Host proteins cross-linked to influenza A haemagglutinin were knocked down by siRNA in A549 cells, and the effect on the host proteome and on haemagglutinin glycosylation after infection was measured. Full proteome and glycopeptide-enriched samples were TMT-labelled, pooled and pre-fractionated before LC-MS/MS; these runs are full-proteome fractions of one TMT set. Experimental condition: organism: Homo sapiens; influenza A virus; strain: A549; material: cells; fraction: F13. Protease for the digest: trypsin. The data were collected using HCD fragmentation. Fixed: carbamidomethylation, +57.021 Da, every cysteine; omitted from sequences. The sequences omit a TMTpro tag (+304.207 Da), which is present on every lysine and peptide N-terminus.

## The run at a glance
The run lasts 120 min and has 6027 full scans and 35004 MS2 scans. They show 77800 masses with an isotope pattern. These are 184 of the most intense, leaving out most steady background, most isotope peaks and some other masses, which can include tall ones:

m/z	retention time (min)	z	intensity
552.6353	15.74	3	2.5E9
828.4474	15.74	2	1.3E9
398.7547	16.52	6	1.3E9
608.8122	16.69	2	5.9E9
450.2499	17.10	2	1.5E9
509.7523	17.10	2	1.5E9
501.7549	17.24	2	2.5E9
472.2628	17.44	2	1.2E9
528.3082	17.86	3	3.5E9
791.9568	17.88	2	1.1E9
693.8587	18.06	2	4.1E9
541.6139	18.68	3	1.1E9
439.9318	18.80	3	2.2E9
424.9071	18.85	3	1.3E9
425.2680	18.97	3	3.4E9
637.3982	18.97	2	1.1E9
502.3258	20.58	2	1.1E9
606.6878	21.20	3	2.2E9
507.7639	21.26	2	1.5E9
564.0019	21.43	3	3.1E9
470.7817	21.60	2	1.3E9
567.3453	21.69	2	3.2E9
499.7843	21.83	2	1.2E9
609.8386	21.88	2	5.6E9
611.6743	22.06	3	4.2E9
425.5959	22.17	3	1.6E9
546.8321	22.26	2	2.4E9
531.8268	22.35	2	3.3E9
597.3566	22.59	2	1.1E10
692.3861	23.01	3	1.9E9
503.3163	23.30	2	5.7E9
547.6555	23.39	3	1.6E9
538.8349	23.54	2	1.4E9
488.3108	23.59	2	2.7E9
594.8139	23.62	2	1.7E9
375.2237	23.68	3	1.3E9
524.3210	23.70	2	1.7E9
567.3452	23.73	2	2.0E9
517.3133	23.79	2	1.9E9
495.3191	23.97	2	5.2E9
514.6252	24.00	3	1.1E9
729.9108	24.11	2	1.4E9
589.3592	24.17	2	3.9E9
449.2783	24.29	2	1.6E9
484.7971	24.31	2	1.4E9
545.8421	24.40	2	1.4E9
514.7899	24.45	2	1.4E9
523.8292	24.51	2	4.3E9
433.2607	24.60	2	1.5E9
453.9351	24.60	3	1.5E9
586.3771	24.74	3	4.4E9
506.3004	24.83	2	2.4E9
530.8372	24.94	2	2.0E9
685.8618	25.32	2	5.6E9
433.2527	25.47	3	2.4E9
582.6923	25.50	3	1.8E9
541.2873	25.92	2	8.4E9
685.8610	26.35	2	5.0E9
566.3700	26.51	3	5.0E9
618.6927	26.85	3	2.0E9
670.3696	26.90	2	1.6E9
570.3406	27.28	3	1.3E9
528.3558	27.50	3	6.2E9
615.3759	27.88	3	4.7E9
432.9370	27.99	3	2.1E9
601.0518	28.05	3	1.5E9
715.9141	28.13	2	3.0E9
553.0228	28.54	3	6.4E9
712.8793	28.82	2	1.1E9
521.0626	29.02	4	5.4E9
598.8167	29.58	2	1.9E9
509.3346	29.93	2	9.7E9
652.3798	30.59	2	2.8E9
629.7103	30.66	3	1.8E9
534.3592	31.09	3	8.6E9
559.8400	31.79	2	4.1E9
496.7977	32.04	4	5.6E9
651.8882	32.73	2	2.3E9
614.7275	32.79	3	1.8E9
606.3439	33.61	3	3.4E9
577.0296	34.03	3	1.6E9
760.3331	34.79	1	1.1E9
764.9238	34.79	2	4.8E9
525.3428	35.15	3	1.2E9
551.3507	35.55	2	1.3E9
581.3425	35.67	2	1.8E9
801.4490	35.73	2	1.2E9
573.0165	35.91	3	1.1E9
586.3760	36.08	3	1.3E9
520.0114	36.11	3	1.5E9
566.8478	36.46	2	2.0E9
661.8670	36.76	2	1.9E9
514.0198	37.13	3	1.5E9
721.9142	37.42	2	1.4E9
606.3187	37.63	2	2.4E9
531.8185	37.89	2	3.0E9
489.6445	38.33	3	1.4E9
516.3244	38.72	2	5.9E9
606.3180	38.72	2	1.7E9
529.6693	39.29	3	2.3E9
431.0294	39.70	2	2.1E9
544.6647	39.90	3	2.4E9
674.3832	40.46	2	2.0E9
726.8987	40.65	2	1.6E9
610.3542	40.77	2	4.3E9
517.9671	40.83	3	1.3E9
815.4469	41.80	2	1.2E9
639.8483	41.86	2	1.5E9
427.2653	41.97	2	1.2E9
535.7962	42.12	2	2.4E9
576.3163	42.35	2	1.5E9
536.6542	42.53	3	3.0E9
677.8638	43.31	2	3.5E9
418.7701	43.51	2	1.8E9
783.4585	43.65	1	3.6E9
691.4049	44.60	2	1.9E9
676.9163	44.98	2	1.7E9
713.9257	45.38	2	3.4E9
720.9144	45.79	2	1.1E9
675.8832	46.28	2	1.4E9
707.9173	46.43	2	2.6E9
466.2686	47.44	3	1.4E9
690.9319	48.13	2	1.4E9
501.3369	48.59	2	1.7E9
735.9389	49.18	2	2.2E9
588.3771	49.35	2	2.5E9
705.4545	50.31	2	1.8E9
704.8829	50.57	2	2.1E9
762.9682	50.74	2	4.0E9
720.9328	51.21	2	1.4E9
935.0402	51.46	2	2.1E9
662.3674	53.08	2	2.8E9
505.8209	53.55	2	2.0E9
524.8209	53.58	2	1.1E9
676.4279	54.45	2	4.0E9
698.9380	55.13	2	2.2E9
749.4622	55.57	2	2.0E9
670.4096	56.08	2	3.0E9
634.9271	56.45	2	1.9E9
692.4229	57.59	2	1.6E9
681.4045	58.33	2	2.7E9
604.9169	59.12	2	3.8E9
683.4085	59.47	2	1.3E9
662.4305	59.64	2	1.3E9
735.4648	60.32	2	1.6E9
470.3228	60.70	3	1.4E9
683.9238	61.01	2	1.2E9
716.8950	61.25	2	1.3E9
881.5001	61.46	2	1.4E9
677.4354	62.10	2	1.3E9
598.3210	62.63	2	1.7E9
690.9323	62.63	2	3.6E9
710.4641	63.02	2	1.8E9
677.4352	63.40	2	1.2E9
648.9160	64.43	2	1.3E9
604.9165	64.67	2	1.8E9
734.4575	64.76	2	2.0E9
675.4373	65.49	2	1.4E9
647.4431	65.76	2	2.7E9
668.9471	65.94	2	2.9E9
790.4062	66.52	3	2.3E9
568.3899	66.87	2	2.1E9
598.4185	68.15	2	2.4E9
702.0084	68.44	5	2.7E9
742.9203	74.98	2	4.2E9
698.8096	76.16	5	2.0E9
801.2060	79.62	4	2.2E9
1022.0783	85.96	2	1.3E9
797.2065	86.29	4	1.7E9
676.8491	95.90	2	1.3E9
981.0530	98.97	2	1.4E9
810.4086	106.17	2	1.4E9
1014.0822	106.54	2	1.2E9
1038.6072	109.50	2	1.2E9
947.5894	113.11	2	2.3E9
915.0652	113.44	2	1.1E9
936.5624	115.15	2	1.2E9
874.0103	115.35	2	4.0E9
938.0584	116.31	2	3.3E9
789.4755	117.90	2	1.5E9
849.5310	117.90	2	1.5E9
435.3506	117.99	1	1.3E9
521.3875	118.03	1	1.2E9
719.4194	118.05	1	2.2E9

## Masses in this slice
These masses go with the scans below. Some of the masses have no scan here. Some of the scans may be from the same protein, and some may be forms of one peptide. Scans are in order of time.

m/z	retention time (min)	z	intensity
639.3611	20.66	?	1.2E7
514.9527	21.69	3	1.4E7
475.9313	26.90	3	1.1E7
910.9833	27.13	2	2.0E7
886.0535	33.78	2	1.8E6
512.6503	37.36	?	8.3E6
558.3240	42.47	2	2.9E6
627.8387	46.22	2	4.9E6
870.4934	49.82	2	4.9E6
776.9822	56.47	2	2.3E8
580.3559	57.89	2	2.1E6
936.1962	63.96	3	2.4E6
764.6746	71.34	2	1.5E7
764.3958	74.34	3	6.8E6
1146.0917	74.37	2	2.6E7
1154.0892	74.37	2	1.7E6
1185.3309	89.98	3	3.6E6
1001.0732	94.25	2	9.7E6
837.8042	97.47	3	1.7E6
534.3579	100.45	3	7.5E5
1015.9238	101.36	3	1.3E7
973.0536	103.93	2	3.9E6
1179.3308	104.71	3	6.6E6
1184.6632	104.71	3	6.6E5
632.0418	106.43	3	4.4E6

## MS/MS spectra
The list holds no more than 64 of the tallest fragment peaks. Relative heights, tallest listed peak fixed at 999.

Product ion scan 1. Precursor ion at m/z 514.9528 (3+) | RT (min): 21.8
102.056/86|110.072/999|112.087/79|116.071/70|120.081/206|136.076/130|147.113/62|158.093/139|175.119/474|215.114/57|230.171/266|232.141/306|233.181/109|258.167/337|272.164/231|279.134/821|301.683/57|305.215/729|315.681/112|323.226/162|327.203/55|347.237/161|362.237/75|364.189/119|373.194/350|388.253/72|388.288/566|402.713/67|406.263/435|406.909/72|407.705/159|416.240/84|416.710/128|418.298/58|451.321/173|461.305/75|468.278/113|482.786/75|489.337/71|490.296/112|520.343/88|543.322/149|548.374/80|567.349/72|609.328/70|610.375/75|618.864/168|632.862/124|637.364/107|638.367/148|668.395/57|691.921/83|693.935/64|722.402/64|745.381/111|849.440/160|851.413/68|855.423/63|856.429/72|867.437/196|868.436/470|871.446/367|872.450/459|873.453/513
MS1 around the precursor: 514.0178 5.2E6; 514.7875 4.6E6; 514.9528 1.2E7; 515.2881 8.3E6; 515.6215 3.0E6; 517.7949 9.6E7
Assignments: 279.13 y2, 406.26 b1, 543.32 b2, 272.16 b2 2+, 315.68 b3 2+, 745.38 b4, 373.19 b4 2+, 416.71 b5 2+, 632.86 b6 2+, 364.19 b4-H2O 2+, 407.71 b5-H2O 2+, 722.40 internal SDSK, 110.07 imm(H), 136.08 imm(Y), 305.22 intact tag
Candidate: THSDSKPY, 95%

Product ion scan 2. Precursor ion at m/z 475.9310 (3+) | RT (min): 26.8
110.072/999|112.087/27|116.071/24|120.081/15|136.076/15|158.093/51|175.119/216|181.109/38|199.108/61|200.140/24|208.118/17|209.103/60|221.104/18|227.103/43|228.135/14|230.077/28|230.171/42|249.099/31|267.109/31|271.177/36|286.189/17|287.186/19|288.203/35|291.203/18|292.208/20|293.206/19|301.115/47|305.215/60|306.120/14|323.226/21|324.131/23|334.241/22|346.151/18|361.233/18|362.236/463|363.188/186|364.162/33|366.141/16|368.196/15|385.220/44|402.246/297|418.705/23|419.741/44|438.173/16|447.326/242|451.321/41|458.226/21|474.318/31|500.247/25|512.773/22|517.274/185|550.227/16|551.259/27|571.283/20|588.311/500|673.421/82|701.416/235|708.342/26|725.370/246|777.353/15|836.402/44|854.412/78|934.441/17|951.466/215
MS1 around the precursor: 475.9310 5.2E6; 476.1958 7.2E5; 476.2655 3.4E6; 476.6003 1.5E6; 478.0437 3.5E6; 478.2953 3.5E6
Assignments: 175.12 y1, 288.20 y2, 402.25 y3, 517.27 y4, 588.31 y5, 725.37 y6, 363.19 y6 2+, 854.41 y7, 951.47 y8, 362.24 b1, 701.42 b4, 419.74 b5 2+, 512.77 b7 2+, 158.09 y1-NH3, 271.18 y2-NH3, 385.22 y3-NH3, 500.25 y4-NH3, 571.28 y5-NH3, 708.34 y6-NH3, 836.40 y7-H2O, 418.71 y7-H2O 2+, 934.44 y8-NH3, 334.24 a1, 447.33 a2, 673.42 a4, 181.11 internal HA-CO, 199.11 internal PE-CO, 200.14 internal NL-CO, 209.10 internal HA, 227.10 internal PE, 228.14 internal NL, 230.08 internal DN, 249.10 internal EH-H2O, 267.11 internal EH, 301.12 internal ADN, 324.13 internal HAD, 346.15 internal PEH-H2O, 364.16 internal PEH, 438.17 internal HADN, 550.23 internal PEHAD, 110.07 imm(H), 112.09 imm(R-NH3), 305.22 intact tag
Candidate: GIPEHADNLR, 99%

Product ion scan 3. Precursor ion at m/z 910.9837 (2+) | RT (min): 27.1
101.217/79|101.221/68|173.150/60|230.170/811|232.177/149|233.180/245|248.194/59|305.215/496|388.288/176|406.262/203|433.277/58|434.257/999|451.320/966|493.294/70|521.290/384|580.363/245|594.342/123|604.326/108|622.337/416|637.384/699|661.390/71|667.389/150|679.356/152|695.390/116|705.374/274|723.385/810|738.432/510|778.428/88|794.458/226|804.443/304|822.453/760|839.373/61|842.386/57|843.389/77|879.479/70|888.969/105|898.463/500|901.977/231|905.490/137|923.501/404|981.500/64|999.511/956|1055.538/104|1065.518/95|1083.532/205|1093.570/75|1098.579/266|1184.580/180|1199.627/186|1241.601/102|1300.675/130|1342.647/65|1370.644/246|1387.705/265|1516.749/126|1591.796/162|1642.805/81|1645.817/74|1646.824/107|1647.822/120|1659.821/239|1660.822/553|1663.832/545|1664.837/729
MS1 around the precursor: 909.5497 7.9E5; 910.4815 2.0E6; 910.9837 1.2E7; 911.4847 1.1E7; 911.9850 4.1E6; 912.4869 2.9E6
Assignments: 451.32 y1, 580.36 y2, 637.38 y3, 738.43 y4, 898.46 y5, 999.51 y6, 1098.58 y7, 1199.63 y8, 1300.68 y9, 1387.71 y10, 434.26 b1, 521.29 b2, 622.34 b3, 723.39 b4, 822.45 b5, 923.50 b6, 1083.53 b7, 1184.58 b8, 1241.60 b9, 1370.64 b10, 981.50 y6-H2O, 604.33 b3-H2O, 705.37 b4-H2O, 804.44 b5-H2O, 905.49 b6-H2O, 1065.52 b7-H2O, 406.26 a1, 493.29 a2, 594.34 a3, 695.39 a4, 794.46 a5, 1055.54 a7, 1342.65 a10, 901.98 parent-H2O 2+, 305.22 intact tag
Candidate: ESTTVTCTGEK, 99%

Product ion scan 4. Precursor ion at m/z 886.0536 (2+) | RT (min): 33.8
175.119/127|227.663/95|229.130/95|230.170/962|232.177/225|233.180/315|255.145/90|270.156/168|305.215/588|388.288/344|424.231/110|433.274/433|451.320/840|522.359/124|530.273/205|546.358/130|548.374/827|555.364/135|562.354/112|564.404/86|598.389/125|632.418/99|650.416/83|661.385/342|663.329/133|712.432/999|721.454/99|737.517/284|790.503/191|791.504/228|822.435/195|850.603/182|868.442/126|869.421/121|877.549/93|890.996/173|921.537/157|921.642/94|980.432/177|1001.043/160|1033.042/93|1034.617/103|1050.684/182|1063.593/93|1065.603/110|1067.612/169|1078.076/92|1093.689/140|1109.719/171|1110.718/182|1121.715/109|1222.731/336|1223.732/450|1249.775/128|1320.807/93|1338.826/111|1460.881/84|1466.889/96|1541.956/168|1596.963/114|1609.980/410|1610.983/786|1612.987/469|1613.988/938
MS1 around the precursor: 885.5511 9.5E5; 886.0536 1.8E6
Assignments: 451.32 y1, 548.37 y2, 1109.72 y4, 555.36 y4 2+, 433.27 b1, 546.36 b2, 661.39 b3, 1093.69 b4, 1222.73 b5, 1320.81 y6-NH3, 305.22 intact tag, 1110.72 y4 13C, 1223.73 b5 13C
Candidate: QIDKEPK with an M+1 precursor, 99%

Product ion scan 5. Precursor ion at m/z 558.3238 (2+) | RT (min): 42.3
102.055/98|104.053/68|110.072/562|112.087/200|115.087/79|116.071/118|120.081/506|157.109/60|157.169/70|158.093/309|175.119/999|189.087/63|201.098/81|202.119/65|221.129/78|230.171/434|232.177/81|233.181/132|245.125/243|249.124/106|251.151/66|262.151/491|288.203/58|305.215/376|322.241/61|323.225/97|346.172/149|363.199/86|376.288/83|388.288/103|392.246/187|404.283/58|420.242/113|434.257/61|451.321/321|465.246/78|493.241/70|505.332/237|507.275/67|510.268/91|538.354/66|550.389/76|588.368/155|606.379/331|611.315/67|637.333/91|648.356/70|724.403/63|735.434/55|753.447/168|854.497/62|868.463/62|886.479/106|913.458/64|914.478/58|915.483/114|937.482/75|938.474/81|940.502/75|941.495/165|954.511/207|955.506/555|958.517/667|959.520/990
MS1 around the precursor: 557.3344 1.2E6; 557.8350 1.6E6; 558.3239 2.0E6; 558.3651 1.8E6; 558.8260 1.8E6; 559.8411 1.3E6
Assignments: 175.12 y1, 262.15 y2, 363.20 y3, 510.27 y4, 611.32 y5, 724.40 y6, 392.25 b1, 505.33 b2, 606.38 b3, 753.45 b4, 854.50 b5, 157.11 y1-H2O, 158.09 y1-NH3, 245.13 y2-NH3, 346.17 y3-NH3, 493.24 y4-NH3, 588.37 b3-H2O, 735.43 b4-H2O, 112.09 imm(R-NH3), 120.08 imm(F), 305.22 intact tag
Candidate: SITFTSR, 85% / SLTFTSR, 15%

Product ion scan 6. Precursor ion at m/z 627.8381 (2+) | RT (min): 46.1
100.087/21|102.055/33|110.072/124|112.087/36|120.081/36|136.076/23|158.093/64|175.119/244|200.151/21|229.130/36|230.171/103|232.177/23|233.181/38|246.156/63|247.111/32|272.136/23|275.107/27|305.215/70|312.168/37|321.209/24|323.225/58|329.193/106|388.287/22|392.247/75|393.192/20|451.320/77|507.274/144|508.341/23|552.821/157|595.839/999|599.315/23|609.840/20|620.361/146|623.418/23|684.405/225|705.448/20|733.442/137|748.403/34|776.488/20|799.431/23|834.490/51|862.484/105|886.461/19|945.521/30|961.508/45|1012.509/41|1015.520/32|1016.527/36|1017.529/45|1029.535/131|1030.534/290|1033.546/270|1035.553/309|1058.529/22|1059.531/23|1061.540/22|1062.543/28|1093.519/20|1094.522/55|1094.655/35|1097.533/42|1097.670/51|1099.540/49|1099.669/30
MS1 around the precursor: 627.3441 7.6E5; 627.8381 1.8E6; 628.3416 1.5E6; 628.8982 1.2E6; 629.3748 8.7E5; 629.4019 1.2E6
Assignments: 175.12 y1, 246.16 y2, 393.19 y3, 748.40 y6, 392.25 b1, 507.27 b2, 620.36 b3, 733.44 b4, 862.48 b5, 158.09 y1-NH3, 229.13 y2-NH3, 329.19 y3-CH4SO, 684.41 y6-CH4SO, 799.43 y7-CH4SO, 945.52 b6-CH4SO, 1062.54 b7-H2O, 705.45 a4, 834.49 a5, 595.84 parent-CH4SO 2+, 102.06 imm(E), 112.09 imm(R-NH3), 305.22 intact tag
Candidate: SDLLEM[Oxidation]AR, 99%

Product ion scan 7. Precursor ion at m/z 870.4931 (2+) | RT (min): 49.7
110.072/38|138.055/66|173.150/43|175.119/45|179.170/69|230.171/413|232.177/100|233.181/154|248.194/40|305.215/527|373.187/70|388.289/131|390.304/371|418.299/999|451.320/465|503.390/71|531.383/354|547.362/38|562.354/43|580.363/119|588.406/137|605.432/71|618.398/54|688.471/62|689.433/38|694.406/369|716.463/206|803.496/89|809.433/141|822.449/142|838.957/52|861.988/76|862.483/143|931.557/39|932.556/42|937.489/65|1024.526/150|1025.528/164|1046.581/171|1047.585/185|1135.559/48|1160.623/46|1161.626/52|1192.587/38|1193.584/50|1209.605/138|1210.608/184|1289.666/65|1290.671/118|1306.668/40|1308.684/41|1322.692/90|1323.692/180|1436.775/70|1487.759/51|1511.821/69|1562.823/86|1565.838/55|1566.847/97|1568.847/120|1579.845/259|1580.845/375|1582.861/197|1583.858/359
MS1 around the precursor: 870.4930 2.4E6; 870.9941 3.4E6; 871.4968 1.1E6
Assignments: 451.32 y1, 580.36 y2, 694.41 y3, 809.43 y4, 937.49 y5, 1024.53 y6, 1209.61 y8, 1322.69 y9, 418.30 b1, 531.38 b2, 588.41 b3, 716.46 b4, 803.50 b5, 931.56 b6, 1046.58 b7, 1160.62 b8, 1289.67 b9, 562.35 y2-H2O, 1135.56 y7-NH3, 1192.59 y8-NH3, 390.30 a1, 503.39 a2, 688.47 a4, 861.99 parent-NH3 2+, 305.22 intact tag, 862.48 parent-NH3 2+ 13C, 932.56 b6 13C, 1025.53 y6 13C, 1047.59 b7 13C, 1161.63 b8 13C, 1193.58 y8-NH3 13C, 1210.61 y8 13C
Candidate: LLGQSQDNEK, 99%

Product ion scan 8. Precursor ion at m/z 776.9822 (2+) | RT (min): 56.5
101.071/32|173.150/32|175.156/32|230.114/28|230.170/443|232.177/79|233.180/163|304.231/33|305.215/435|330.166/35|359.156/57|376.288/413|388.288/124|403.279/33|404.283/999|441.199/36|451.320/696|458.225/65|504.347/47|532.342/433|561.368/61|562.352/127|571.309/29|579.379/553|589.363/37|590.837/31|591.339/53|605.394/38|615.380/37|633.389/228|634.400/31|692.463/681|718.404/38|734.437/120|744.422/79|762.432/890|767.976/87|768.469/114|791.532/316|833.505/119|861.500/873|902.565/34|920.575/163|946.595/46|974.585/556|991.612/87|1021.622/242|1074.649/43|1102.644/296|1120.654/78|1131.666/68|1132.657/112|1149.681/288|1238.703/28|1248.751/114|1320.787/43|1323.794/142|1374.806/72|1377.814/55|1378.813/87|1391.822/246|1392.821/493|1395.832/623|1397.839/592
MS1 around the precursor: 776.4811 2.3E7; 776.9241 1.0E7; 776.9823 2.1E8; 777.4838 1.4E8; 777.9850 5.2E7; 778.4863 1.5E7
Assignments: 451.32 y1, 579.38 y2, 692.46 y3, 791.53 y4, 920.58 y5, 1021.62 y6, 1149.68 y7, 404.28 b1, 532.34 b2, 633.39 b3, 762.43 b4, 861.50 b5, 974.59 b6, 1102.64 b7, 561.37 y2-H2O, 562.35 y2-NH3, 902.57 y5-H2O, 1131.67 y7-H2O, 1132.66 y7-NH3, 615.38 b3-H2O, 744.42 b4-H2O, 376.29 a1, 504.35 a2, 605.39 a3, 734.44 a4, 833.51 a5, 946.60 a6, 1074.65 a7, 767.98 parent-H2O 2+, 768.47 parent-NH3 2+, 230.11 internal QT, 330.17 internal TEV, 359.16 internal QTE, 458.23 internal QTEV, 101.07 imm(Q), 305.22 intact tag
Candidate: VQTEVLQK, 99%

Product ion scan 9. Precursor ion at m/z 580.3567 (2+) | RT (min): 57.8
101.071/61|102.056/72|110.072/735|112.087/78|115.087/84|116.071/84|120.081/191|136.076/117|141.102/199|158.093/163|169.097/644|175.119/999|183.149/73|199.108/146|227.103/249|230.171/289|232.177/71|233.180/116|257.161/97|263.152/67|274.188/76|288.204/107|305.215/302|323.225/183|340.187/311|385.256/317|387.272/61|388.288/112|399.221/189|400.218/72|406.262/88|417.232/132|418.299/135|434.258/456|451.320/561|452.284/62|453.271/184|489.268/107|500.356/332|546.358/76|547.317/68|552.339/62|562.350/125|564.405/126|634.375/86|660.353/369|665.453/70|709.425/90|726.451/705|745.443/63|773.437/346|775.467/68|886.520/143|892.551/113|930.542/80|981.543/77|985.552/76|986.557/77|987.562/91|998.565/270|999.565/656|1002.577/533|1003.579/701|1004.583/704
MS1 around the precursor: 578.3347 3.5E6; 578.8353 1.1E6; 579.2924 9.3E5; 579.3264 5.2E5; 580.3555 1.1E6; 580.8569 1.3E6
Assignments: 175.12 y1, 274.19 y2, 387.27 y3, 500.36 y4, 726.45 y6, 434.26 b1, 660.35 b3, 773.44 b4, 886.52 b5, 158.09 y1-NH3, 257.16 y2-NH3, 709.43 y6-NH3, 406.26 a1, 745.44 a4, 340.19 internal PEL, 453.27 internal PELL, 552.34 internal PELLV, 102.06 imm(E), 112.09 imm(R-NH3), 305.22 intact tag
Candidate: EPELLVR, 98%

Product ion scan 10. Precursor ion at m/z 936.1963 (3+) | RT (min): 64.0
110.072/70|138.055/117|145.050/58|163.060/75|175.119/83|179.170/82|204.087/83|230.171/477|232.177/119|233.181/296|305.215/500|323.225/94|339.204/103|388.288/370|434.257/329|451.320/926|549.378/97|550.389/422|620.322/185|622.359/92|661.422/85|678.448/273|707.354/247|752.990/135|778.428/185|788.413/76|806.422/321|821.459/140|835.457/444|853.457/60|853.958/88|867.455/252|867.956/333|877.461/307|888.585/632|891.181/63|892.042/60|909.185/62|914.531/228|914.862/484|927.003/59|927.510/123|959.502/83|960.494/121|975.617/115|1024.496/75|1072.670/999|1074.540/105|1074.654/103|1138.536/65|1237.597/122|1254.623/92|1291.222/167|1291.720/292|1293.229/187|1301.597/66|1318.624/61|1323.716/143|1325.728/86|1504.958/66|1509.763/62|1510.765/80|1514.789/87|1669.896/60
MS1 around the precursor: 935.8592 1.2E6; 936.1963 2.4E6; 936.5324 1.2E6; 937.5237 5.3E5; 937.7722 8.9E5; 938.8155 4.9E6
Assignments: 451.32 y1, 550.39 y2, 678.45 y3, 888.59 y5, 975.62 y6, 1072.67 y7, 752.99 y8 2+, 434.26 b1, 620.32 b3, 707.35 b4, 806.42 b5, 877.46 b6, 1024.50 b7, 1138.54 b8, 1301.60 b9, 867.46 b10 2+, 959.50 b12 2+, 661.42 y3-NH3, 788.41 b5-H2O, 960.49 b7-CH4SO, 1074.54 b8-CH4SO, 1237.60 b9-CH4SO, 1669.90 b10-CH4SO, 778.43 a5, 914.53 parent-CH4SO 3+, 339.20 internal PLQ, 622.36 internal PSPLQV, 305.22 intact tag, 867.96 b10 2+ 13C, 914.86 parent-CH4SO 3+ 13C
Candidate: EGESVAM[Oxidation]NYKPSPLQVK with an M+1 precursor, 99%

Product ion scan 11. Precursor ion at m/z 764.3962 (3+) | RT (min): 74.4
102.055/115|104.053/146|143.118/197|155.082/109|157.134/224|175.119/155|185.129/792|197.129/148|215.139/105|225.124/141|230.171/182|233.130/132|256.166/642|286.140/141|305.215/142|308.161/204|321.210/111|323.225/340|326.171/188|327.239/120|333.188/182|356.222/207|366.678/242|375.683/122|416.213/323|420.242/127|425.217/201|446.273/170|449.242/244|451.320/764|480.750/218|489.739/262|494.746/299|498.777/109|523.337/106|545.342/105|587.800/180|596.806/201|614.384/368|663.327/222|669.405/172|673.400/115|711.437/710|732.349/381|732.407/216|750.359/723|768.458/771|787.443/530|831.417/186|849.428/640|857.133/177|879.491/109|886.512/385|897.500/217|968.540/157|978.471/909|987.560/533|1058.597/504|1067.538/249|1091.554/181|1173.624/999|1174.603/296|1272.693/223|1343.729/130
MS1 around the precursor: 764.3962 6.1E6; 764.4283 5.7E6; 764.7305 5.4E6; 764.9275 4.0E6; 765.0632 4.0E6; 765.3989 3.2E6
Assignments: 451.32 y1, 614.38 y2, 711.44 y3, 356.22 y3 2+, 768.46 y4, 897.50 y5, 968.54 y6, 420.24 b1, 663.33 b3, 750.36 b4, 849.43 b5, 978.47 b6, 1091.55 b7, 879.49 y5-H2O, 732.35 b4-H2O, 831.42 b5-H2O, 1174.60 b8-H2O, 102.06 imm(E), 104.05 imm(M), 305.22 intact tag
Candidate: DENSVELTMAEGPYK, 99%

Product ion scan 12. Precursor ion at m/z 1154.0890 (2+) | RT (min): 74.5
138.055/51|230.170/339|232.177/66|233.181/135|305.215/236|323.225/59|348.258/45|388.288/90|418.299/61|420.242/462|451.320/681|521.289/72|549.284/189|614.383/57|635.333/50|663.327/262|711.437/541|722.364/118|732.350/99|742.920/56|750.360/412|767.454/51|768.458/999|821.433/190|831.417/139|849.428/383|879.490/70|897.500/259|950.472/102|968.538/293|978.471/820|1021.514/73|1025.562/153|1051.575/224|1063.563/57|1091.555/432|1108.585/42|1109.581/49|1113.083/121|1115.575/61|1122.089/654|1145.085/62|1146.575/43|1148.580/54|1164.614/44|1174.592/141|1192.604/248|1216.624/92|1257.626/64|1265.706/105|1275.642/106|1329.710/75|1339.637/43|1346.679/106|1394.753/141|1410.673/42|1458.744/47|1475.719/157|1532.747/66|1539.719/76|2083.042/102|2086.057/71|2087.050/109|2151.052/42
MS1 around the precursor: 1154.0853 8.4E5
Against scan 11, this peptide measures about 16.00 Da heavier. Shared peaks include scan 11's b6, b7, y1, y2, y3, y4, y5 and y6.
Assignments: 451.32 y1, 614.38 y2, 711.44 y3, 768.46 y4, 897.50 y5, 968.54 y6, 1115.58 y7, 1216.62 y8, 1329.71 y9, 1458.74 y10, 420.24 b1, 549.28 b2, 663.33 b3, 750.36 b4, 849.43 b5, 978.47 b6, 1091.56 b7, 1192.60 b8, 1339.64 b9, 1410.67 b10, 1539.72 b11, 879.49 y5-H2O, 1051.58 y7-CH4SO, 1265.71 y9-CH4SO, 1394.75 y10-CH4SO, 732.35 b4-H2O, 831.42 b5-H2O, 1174.59 b8-H2O, 1275.64 b9-CH4SO, 1346.68 b10-CH4SO, 1475.72 b11-CH4SO, 1532.75 b12-CH4SO, 521.29 a2, 635.33 a3, 722.36 a4, 821.43 a5, 950.47 a6, 1063.56 a7, 1164.61 a8, 1122.09 parent-CH4SO 2+, 1145.09 parent-H2O 2+, 305.22 intact tag
Candidate: DENSVELTM[Oxidation]AEGPYK, 99%

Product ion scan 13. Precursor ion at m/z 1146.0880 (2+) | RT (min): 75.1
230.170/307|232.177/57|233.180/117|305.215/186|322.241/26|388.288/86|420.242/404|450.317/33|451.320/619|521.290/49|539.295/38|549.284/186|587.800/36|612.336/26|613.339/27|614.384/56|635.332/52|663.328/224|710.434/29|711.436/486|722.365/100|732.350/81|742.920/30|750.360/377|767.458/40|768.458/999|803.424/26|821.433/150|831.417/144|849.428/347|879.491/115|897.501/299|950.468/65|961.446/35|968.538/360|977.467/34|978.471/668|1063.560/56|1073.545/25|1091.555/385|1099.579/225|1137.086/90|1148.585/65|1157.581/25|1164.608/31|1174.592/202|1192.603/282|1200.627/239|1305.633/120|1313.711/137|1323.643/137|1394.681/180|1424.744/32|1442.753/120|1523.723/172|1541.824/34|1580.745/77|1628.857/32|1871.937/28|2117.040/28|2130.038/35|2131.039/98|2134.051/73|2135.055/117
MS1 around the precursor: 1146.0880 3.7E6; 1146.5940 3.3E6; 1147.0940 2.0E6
Same neutral mass as scan 11, in a different charge state. The peaks in common include scan 11's b6, b7, y1, y2, y3, y4, y5 and y6.
Assignments: 451.32 y1, 614.38 y2, 711.44 y3, 768.46 y4, 897.50 y5, 968.54 y6, 1099.58 y7, 1200.63 y8, 1313.71 y9, 1442.75 y10, 1541.82 y11, 1628.86 y12, 1871.94 y14, 420.24 b1, 549.28 b2, 663.33 b3, 750.36 b4, 849.43 b5, 978.47 b6, 1091.56 b7, 1192.60 b8, 1323.64 b9, 1394.68 b10, 1523.72 b11, 1580.75 b12, 879.49 y5-H2O, 1424.74 y10-H2O, 732.35 b4-H2O, 831.42 b5-H2O, 961.45 b6-NH3, 1073.55 b7-H2O, 1174.59 b8-H2O, 1305.63 b9-H2O, 521.29 a2, 635.33 a3, 722.37 a4, 821.43 a5, 1063.56 a7, 1164.61 a8, 1137.09 parent-H2O 2+, 305.22 intact tag
Candidate: DENSVELTMAEGPYK, 99%

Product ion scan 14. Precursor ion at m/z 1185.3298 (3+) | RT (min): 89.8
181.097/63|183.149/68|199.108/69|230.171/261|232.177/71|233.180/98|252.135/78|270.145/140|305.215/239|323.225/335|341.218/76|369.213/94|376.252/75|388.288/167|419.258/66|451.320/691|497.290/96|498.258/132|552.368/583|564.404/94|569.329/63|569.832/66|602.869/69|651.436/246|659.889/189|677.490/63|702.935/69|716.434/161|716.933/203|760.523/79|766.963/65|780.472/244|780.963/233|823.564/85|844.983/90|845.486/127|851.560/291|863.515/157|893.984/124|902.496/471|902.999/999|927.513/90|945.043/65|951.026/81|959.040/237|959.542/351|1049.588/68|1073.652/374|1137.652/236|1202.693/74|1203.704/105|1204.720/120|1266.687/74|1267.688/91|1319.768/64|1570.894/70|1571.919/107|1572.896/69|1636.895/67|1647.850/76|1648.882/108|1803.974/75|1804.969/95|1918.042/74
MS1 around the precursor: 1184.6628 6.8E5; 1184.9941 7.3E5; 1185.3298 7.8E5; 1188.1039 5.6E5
Assignments: 451.32 y1, 552.37 y2, 651.44 y3, 780.47 y4, 927.51 y5, 1137.65 y7, 569.33 y7 2+, 1266.69 y8, 419.26 b1, 851.56 b2, 1204.72 b5, 602.87 b5 2+, 659.89 b6 2+, 716.43 b7 2+, 844.98 b9 2+, 1803.97 b10, 902.50 b10 2+, 959.04 b11 2+, 863.52 y5-CH4SO, 1073.65 y7-CH4SO, 1202.69 y8-CH4SO, 1570.89 y12-CH4SO, 893.98 b10-NH3 2+, 823.56 a2, 181.10 internal PT-H2O, 199.11 internal PT, 252.14 internal PTA-H2O, 270.15 internal PTA, 369.21 internal PTAV, 498.26 internal PTAVE, 305.22 intact tag, 569.83 y7 2+ 13C, 716.93 b7 2+ 13C, 845.49 b9 2+ 13C, 903.00 b10 2+ 13C, 959.54 b11 2+ 13C, 1203.70 y8-CH4SO 13C, 1267.69 y8 13C, 1804.97 b10 13C
Candidate: NKPQQNLQEDLPTAVEPLM[Oxidation]EVTK with an M+3 precursor, 98%

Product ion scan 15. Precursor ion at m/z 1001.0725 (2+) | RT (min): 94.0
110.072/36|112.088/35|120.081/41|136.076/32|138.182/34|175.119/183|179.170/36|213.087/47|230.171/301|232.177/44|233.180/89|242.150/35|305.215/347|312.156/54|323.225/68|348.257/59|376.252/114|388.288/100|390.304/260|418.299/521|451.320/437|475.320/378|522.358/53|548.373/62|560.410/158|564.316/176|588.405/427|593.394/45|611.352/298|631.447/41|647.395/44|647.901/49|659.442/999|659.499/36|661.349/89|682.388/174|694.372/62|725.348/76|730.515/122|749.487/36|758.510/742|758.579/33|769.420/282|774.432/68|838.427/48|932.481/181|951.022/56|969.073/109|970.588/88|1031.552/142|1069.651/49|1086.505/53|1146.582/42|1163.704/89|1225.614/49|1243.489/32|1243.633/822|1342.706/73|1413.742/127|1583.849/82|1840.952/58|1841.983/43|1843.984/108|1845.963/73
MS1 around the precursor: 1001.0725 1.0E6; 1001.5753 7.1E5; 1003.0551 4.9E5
Assignments: none
Candidate: no peptide assigned

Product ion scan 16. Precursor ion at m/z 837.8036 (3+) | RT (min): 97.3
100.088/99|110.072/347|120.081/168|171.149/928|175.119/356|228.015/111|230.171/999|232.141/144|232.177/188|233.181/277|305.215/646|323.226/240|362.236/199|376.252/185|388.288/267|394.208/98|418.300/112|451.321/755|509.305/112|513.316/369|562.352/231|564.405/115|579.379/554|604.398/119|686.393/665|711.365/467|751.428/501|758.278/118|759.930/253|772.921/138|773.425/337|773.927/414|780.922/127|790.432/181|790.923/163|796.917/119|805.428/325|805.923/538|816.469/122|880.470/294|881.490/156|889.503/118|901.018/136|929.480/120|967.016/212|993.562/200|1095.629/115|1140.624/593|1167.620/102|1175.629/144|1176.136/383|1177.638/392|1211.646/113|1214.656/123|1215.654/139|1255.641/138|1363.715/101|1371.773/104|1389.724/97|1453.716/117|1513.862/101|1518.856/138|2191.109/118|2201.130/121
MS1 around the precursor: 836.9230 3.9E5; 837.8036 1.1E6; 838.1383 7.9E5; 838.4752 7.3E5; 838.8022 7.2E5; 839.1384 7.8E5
Assignments: 451.32 y1, 579.38 y2, 751.43 y4, 880.47 y5, 993.56 y6, 1140.62 y7, 1255.64 y8, 901.02 y10 2+, 362.24 b1, 509.31 b2, 711.37 b4, 1371.77 b7, 686.39 b7 2+, 1518.86 b8, 759.93 b8 2+, 816.47 b9 2+, 967.02 b12 2+, 562.35 y2-NH3, 120.08 imm(F), 305.22 intact tag
Candidate: GFSDKLDFLEGDQK, 99%

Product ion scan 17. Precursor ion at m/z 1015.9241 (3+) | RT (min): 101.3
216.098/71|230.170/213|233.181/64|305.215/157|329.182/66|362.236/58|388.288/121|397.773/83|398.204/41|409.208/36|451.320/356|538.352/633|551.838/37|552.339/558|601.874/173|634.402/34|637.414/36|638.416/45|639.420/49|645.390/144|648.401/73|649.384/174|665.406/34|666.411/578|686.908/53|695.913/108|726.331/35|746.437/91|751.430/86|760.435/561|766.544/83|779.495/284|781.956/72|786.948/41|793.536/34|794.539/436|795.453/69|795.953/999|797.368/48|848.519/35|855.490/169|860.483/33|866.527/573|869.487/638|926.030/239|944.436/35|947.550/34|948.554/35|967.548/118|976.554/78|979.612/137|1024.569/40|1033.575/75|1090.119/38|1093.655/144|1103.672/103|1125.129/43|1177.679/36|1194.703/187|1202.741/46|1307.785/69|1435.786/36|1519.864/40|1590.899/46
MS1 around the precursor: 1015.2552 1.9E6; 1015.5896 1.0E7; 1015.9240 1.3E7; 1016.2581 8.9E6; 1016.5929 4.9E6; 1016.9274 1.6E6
Assignments: 451.32 y1, 538.35 y2, 666.41 y3, 779.50 y4, 866.53 y5, 979.61 y6, 1093.66 y7, 1194.70 y8, 1307.79 y9, 362.24 b1, 794.54 b2, 397.77 b2 2+, 1103.67 b5, 552.34 b5 2+, 1202.74 b6, 601.87 b6 2+, 645.39 b7 2+, 695.91 b8 2+, 1519.86 b9, 760.44 b9 2+, 1590.90 b10, 795.95 b10 2+, 869.49 b11 2+, 926.03 b12 2+, 976.55 b13 2+, 1033.58 b14 2+, 1090.12 b15 2+, 648.40 y3-H2O, 649.38 y3-NH3, 848.52 y5-H2O, 1177.68 y8-NH3, 686.91 b8-H2O 2+, 751.43 b9-H2O 2+, 786.95 b10-H2O 2+, 860.48 b11-H2O 2+, 967.55 b13-H2O 2+, 1024.57 b14-H2O 2+, 1125.13 b16-NH3 2+, 766.54 a2, 216.10 internal TN, 329.18 internal LTN, 409.21 internal PPDV, 305.22 intact tag
Candidate: GKPPDVSTEAFLTNLSIQSK with an M+1 precursor, 99%

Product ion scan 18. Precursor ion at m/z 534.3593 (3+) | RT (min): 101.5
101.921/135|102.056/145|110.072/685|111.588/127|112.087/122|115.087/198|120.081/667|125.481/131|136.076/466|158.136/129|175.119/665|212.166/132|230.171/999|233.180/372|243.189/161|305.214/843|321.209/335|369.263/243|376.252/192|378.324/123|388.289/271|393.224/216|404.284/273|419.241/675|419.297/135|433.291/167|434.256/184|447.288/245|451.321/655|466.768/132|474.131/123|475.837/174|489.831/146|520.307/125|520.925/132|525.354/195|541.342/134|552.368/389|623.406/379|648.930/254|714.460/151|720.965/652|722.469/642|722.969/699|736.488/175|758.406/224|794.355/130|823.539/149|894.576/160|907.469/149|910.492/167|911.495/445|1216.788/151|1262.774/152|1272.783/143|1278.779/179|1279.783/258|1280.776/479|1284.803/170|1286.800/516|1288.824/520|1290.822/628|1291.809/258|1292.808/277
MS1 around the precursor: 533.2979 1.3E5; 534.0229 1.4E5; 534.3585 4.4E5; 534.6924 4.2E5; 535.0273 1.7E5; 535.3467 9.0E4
Assignments: 451.32 y1, 552.37 y2, 623.41 y3, 722.47 y4, 376.25 b1, 447.29 b2, 489.83 b4 2+, 525.35 b5 2+, 419.30 a2, 305.21 intact tag
Candidate: AAKVATK, 99%

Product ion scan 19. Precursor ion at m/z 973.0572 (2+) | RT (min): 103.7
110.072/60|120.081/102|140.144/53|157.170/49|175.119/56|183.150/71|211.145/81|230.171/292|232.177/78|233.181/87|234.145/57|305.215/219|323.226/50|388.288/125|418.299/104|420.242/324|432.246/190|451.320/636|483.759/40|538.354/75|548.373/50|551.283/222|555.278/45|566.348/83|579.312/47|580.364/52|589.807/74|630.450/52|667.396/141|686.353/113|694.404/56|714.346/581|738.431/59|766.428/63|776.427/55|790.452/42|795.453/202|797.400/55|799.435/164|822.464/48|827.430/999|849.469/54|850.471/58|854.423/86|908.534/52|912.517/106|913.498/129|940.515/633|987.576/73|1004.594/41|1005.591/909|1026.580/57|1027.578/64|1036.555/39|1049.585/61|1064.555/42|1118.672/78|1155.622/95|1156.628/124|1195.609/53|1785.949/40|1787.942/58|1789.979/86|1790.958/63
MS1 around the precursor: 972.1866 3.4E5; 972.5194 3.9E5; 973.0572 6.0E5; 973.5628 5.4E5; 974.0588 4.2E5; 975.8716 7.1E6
Assignments: 451.32 y1, 566.35 y2, 667.40 y3, 738.43 y4, 795.45 y5, 908.53 y6, 1005.59 y7, 1118.67 y8, 420.24 b1, 551.28 b2, 714.35 b3, 827.43 b4, 940.52 b5, 987.58 y7-H2O, 686.35 a3, 799.44 a4, 912.52 a5, 183.15 internal IP-CO, 211.15 internal IP, 555.28 internal PLGATD, 305.22 intact tag
Candidate: DMYLIPLGATDK, 99%

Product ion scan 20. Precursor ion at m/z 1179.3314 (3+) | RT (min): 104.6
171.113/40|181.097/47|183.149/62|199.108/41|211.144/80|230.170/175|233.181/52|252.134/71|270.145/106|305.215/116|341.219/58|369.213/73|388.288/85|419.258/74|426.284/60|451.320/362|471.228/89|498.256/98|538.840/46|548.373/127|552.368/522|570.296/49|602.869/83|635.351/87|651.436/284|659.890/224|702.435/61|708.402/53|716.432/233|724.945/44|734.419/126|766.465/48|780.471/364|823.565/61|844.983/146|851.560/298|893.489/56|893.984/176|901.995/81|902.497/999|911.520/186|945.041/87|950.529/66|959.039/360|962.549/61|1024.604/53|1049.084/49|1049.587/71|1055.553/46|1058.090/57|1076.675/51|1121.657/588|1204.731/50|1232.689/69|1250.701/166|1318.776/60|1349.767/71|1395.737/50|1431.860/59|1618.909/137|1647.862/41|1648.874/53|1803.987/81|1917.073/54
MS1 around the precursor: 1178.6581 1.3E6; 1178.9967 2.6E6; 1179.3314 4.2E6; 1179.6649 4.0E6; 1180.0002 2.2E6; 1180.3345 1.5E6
Assignments: 451.32 y1, 552.37 y2, 651.44 y3, 911.52 y5, 1024.60 y6, 1121.66 y7, 1250.70 y8, 1349.77 y9, 1618.91 y12, 419.26 b1, 851.56 b2, 426.28 b2 2+, 1076.68 b4, 538.84 b4 2+, 1204.73 b5, 602.87 b5 2+, 1318.78 b6, 659.89 b6 2+, 1431.86 b7, 716.43 b7 2+, 844.98 b9 2+, 1803.99 b10, 902.50 b10 2+, 1917.07 b11, 959.04 b11 2+, 1058.09 b13 2+, 1232.69 y8-H2O, 893.49 b10-H2O 2+, 893.98 b10-NH3 2+, 950.53 b11-NH3 2+, 1049.08 b13-H2O 2+, 823.57 a2, 171.11 internal AV, 181.10 internal PT-H2O, 183.15 internal LP-CO, 199.11 internal PT, 211.14 internal LP, 252.13 internal PTA-H2O, 270.15 internal PTA, 369.21 internal PTAV, 471.23 internal EPLM, 498.26 internal PTAVE, 570.30 internal PLMEV, 305.22 intact tag, 1049.59 b13-H2O 2+ 13C
Candidate: NKPQQNLQEDLPTAVEPLMEVTK with an M+1 precursor, 99%

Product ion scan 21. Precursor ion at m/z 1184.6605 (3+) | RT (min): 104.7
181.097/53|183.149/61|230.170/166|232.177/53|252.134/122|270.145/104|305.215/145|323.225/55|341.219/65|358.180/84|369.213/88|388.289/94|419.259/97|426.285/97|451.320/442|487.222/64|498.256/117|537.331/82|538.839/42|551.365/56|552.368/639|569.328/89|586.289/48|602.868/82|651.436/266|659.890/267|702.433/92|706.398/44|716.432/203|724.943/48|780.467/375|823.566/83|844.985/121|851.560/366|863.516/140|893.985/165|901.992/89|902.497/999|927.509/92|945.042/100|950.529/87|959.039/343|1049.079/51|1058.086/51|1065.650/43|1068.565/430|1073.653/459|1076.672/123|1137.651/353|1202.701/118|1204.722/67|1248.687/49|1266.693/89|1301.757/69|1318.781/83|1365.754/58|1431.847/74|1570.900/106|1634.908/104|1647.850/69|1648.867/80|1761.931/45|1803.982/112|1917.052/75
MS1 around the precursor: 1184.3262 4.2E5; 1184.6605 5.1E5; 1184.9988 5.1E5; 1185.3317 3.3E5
Assignments: 451.32 y1, 552.37 y2, 651.44 y3, 927.51 y5, 1137.65 y7, 569.33 y7 2+, 1266.69 y8, 1365.75 y9, 1634.91 y12, 419.26 b1, 851.56 b2, 426.29 b2 2+, 1076.67 b4, 538.84 b4 2+, 1204.72 b5, 602.87 b5 2+, 1318.78 b6, 659.89 b6 2+, 1431.85 b7, 716.43 b7 2+, 844.99 b9 2+, 1803.98 b10, 902.50 b10 2+, 1917.05 b11, 959.04 b11 2+, 1058.09 b13 2+, 863.52 y5-CH4SO, 1073.65 y7-CH4SO, 537.33 y7-CH4SO 2+, 1202.70 y8-CH4SO, 1248.69 y8-H2O, 1570.90 y12-CH4SO, 1301.76 b6-NH3, 893.99 b10-NH3 2+, 950.53 b11-NH3 2+, 1049.08 b13-H2O 2+, 823.57 a2, 252.13 internal PTA-H2O, 270.15 internal PTA, 358.18 internal PLM[Oxidation], 369.21 internal PTAV, 487.22 internal EPLM[Oxidation], 498.26 internal PTAVE, 586.29 internal PLM[Oxidation]EV, 305.22 intact tag
Candidate: NKPQQNLQEDLPTAVEPLM[Oxidation]EVTK with an M+1 precursor, 99%

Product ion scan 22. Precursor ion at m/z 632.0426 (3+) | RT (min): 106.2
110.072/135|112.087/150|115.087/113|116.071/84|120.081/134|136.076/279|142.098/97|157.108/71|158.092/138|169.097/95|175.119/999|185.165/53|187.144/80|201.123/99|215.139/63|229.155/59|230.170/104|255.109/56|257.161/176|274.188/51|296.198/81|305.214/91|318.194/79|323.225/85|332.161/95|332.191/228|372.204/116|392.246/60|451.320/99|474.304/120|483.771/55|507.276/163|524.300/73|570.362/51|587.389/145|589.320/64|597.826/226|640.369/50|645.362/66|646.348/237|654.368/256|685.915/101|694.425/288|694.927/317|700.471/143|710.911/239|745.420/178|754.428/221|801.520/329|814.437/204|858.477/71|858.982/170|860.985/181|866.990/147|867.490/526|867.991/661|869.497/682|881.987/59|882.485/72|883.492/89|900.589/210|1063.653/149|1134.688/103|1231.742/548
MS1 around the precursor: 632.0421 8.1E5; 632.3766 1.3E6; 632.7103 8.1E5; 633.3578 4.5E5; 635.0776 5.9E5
Assignments: 175.12 y1, 274.19 y2, 474.30 y4, 587.39 y5, 700.47 y6, 801.52 y7, 900.59 y8, 1063.65 y9, 1134.69 y10, 1231.74 y11, 694.43 y12 2+, 392.25 b1, 507.28 b2, 332.19 b3 2+, 597.83 b8 2+, 654.37 b9 2+, 710.91 b10 2+, 754.43 b11 2+, 157.11 y1-H2O, 158.09 y1-NH3, 257.16 y2-NH3, 570.36 y5-NH3, 685.92 y12-NH3 2+, 645.36 b3-H2O, 646.35 b3-NH3, 372.20 b4-NH3 2+, 814.44 b5-NH3, 745.42 b11-H2O 2+, 169.10 internal PA, 187.14 internal TI-CO, 201.12 internal VT, 215.14 internal TI, 332.16 internal PAY, 112.09 imm(R-NH3), 136.08 imm(Y), 305.21 intact tag, 694.93 y12 2+ 13C
Candidate: SDRPAYVTILSLVR, 99%

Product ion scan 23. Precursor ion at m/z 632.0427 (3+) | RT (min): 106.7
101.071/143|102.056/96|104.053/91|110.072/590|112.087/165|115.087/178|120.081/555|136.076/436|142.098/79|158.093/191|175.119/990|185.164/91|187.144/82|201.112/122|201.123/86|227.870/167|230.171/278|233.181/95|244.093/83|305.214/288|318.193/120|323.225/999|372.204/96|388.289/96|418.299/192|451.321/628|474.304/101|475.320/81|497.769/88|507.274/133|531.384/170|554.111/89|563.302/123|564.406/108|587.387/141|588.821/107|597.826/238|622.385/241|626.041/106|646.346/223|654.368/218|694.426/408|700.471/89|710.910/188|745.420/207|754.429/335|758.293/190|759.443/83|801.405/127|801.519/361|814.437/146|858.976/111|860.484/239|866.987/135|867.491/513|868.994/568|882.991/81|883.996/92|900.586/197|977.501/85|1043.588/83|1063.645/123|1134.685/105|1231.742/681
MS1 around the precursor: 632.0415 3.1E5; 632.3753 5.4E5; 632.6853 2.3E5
Same precursor as scan 22. Shared peaks include that scan's y5, y6, y7, y8, y9, y10, y11 and y12 2+.
Assignments: 175.12 y1, 474.30 y4, 587.39 y5, 700.47 y6, 801.52 y7, 900.59 y8, 1063.65 y9, 1134.69 y10, 1231.74 y11, 694.43 y12 2+, 507.27 b2, 497.77 b6 2+, 597.83 b8 2+, 654.37 b9 2+, 710.91 b10 2+, 754.43 b11 2+, 158.09 y1-NH3, 646.35 b3-NH3, 372.20 b4-NH3 2+, 814.44 b5-NH3, 977.50 b6-NH3, 588.82 b8-H2O 2+, 745.42 b11-H2O 2+, 626.04 parent-H2O 3+, 201.12 internal VT, 112.09 imm(R-NH3), 136.08 imm(Y), 305.21 intact tag
Candidate: SDRPAYVTILSLVR, 99%

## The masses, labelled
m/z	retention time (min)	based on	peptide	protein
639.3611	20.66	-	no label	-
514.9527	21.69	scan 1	THSDSKPY	GANAB
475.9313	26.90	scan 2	GIPEHADNLR	GANAB
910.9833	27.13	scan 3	ESTTVTCTGEK	PHF3
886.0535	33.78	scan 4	QIDKEPK with an M+1 precursor	PHF3
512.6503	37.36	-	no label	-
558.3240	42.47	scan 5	SITFTSR	PHF3 (or a close relative)
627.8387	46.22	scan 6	SDLLEM[Oxidation]AR	NFRKB
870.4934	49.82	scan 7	LLGQSQDNEK	NFRKB
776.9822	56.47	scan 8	VQTEVLQK	EBNA1BP2
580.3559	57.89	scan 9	EPELLVR	GANAB (or a close relative)
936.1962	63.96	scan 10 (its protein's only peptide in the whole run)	EGESVAM[Oxidation]NYKPSPLQVK with an M+1 precursor	FAM219A (rests on one peptide)
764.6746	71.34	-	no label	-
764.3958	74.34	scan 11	DENSVELTMAEGPYK	GANAB
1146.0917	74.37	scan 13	DENSVELTMAEGPYK	GANAB
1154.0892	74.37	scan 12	DENSVELTM[Oxidation]AEGPYK	GANAB
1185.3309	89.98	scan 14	NKPQQNLQEDLPTAVEPLM[Oxidation]EVTK with an M+3 precursor	PHF3
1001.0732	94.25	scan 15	no label	-
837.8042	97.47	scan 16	GFSDKLDFLEGDQK	EBNA1BP2
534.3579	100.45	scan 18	AAKVATK	PHF3
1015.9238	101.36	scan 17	GKPPDVSTEAFLTNLSIQSK with an M+1 precursor	PHF3
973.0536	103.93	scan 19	DMYLIPLGATDK	PHF3
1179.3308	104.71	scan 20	NKPQQNLQEDLPTAVEPLMEVTK with an M+1 precursor	PHF3
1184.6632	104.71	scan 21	NKPQQNLQEDLPTAVEPLM[Oxidation]EVTK with an M+1 precursor	PHF3
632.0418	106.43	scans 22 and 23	SDRPAYVTILSLVR	NFRKB

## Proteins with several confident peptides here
- Scans 1, 2, 9, 11, 12 and 13: 4 peptides of Neutral alpha-glucosidase AB (GANAB, Q14697). These scans cover residues 134-148, 232-239, 258-267 and 656-662 of its 944 residues. 1 of the peptides could also come from a close relative.
- Scans 3, 4, 5, 14, 17, 18, 19, 20 and 21: 7 peptides of PHD finger protein 3 (PHF3, Q92576). These scans cover residues 551-557, 879-889, 955-961, 1310-1321, 1411-1433, 1562-1581 and 1779-1785 of its 2039 residues. 1 of the peptides could also come from a close relative.
- Scans 6, 7, 22 and 23: 3 peptides of Nuclear factor related to kappa-B-binding protein (NFRKB, Q6P4R8). These scans cover residues 155-162, 460-469 and 571-584 of its 1299 residues.
- Scans 8 and 16: 2 peptides of Probable rRNA-processing protein EBP2 (EBNA1BP2, Q99848). These scans cover residues 180-187 and 205-218 of its 306 residues.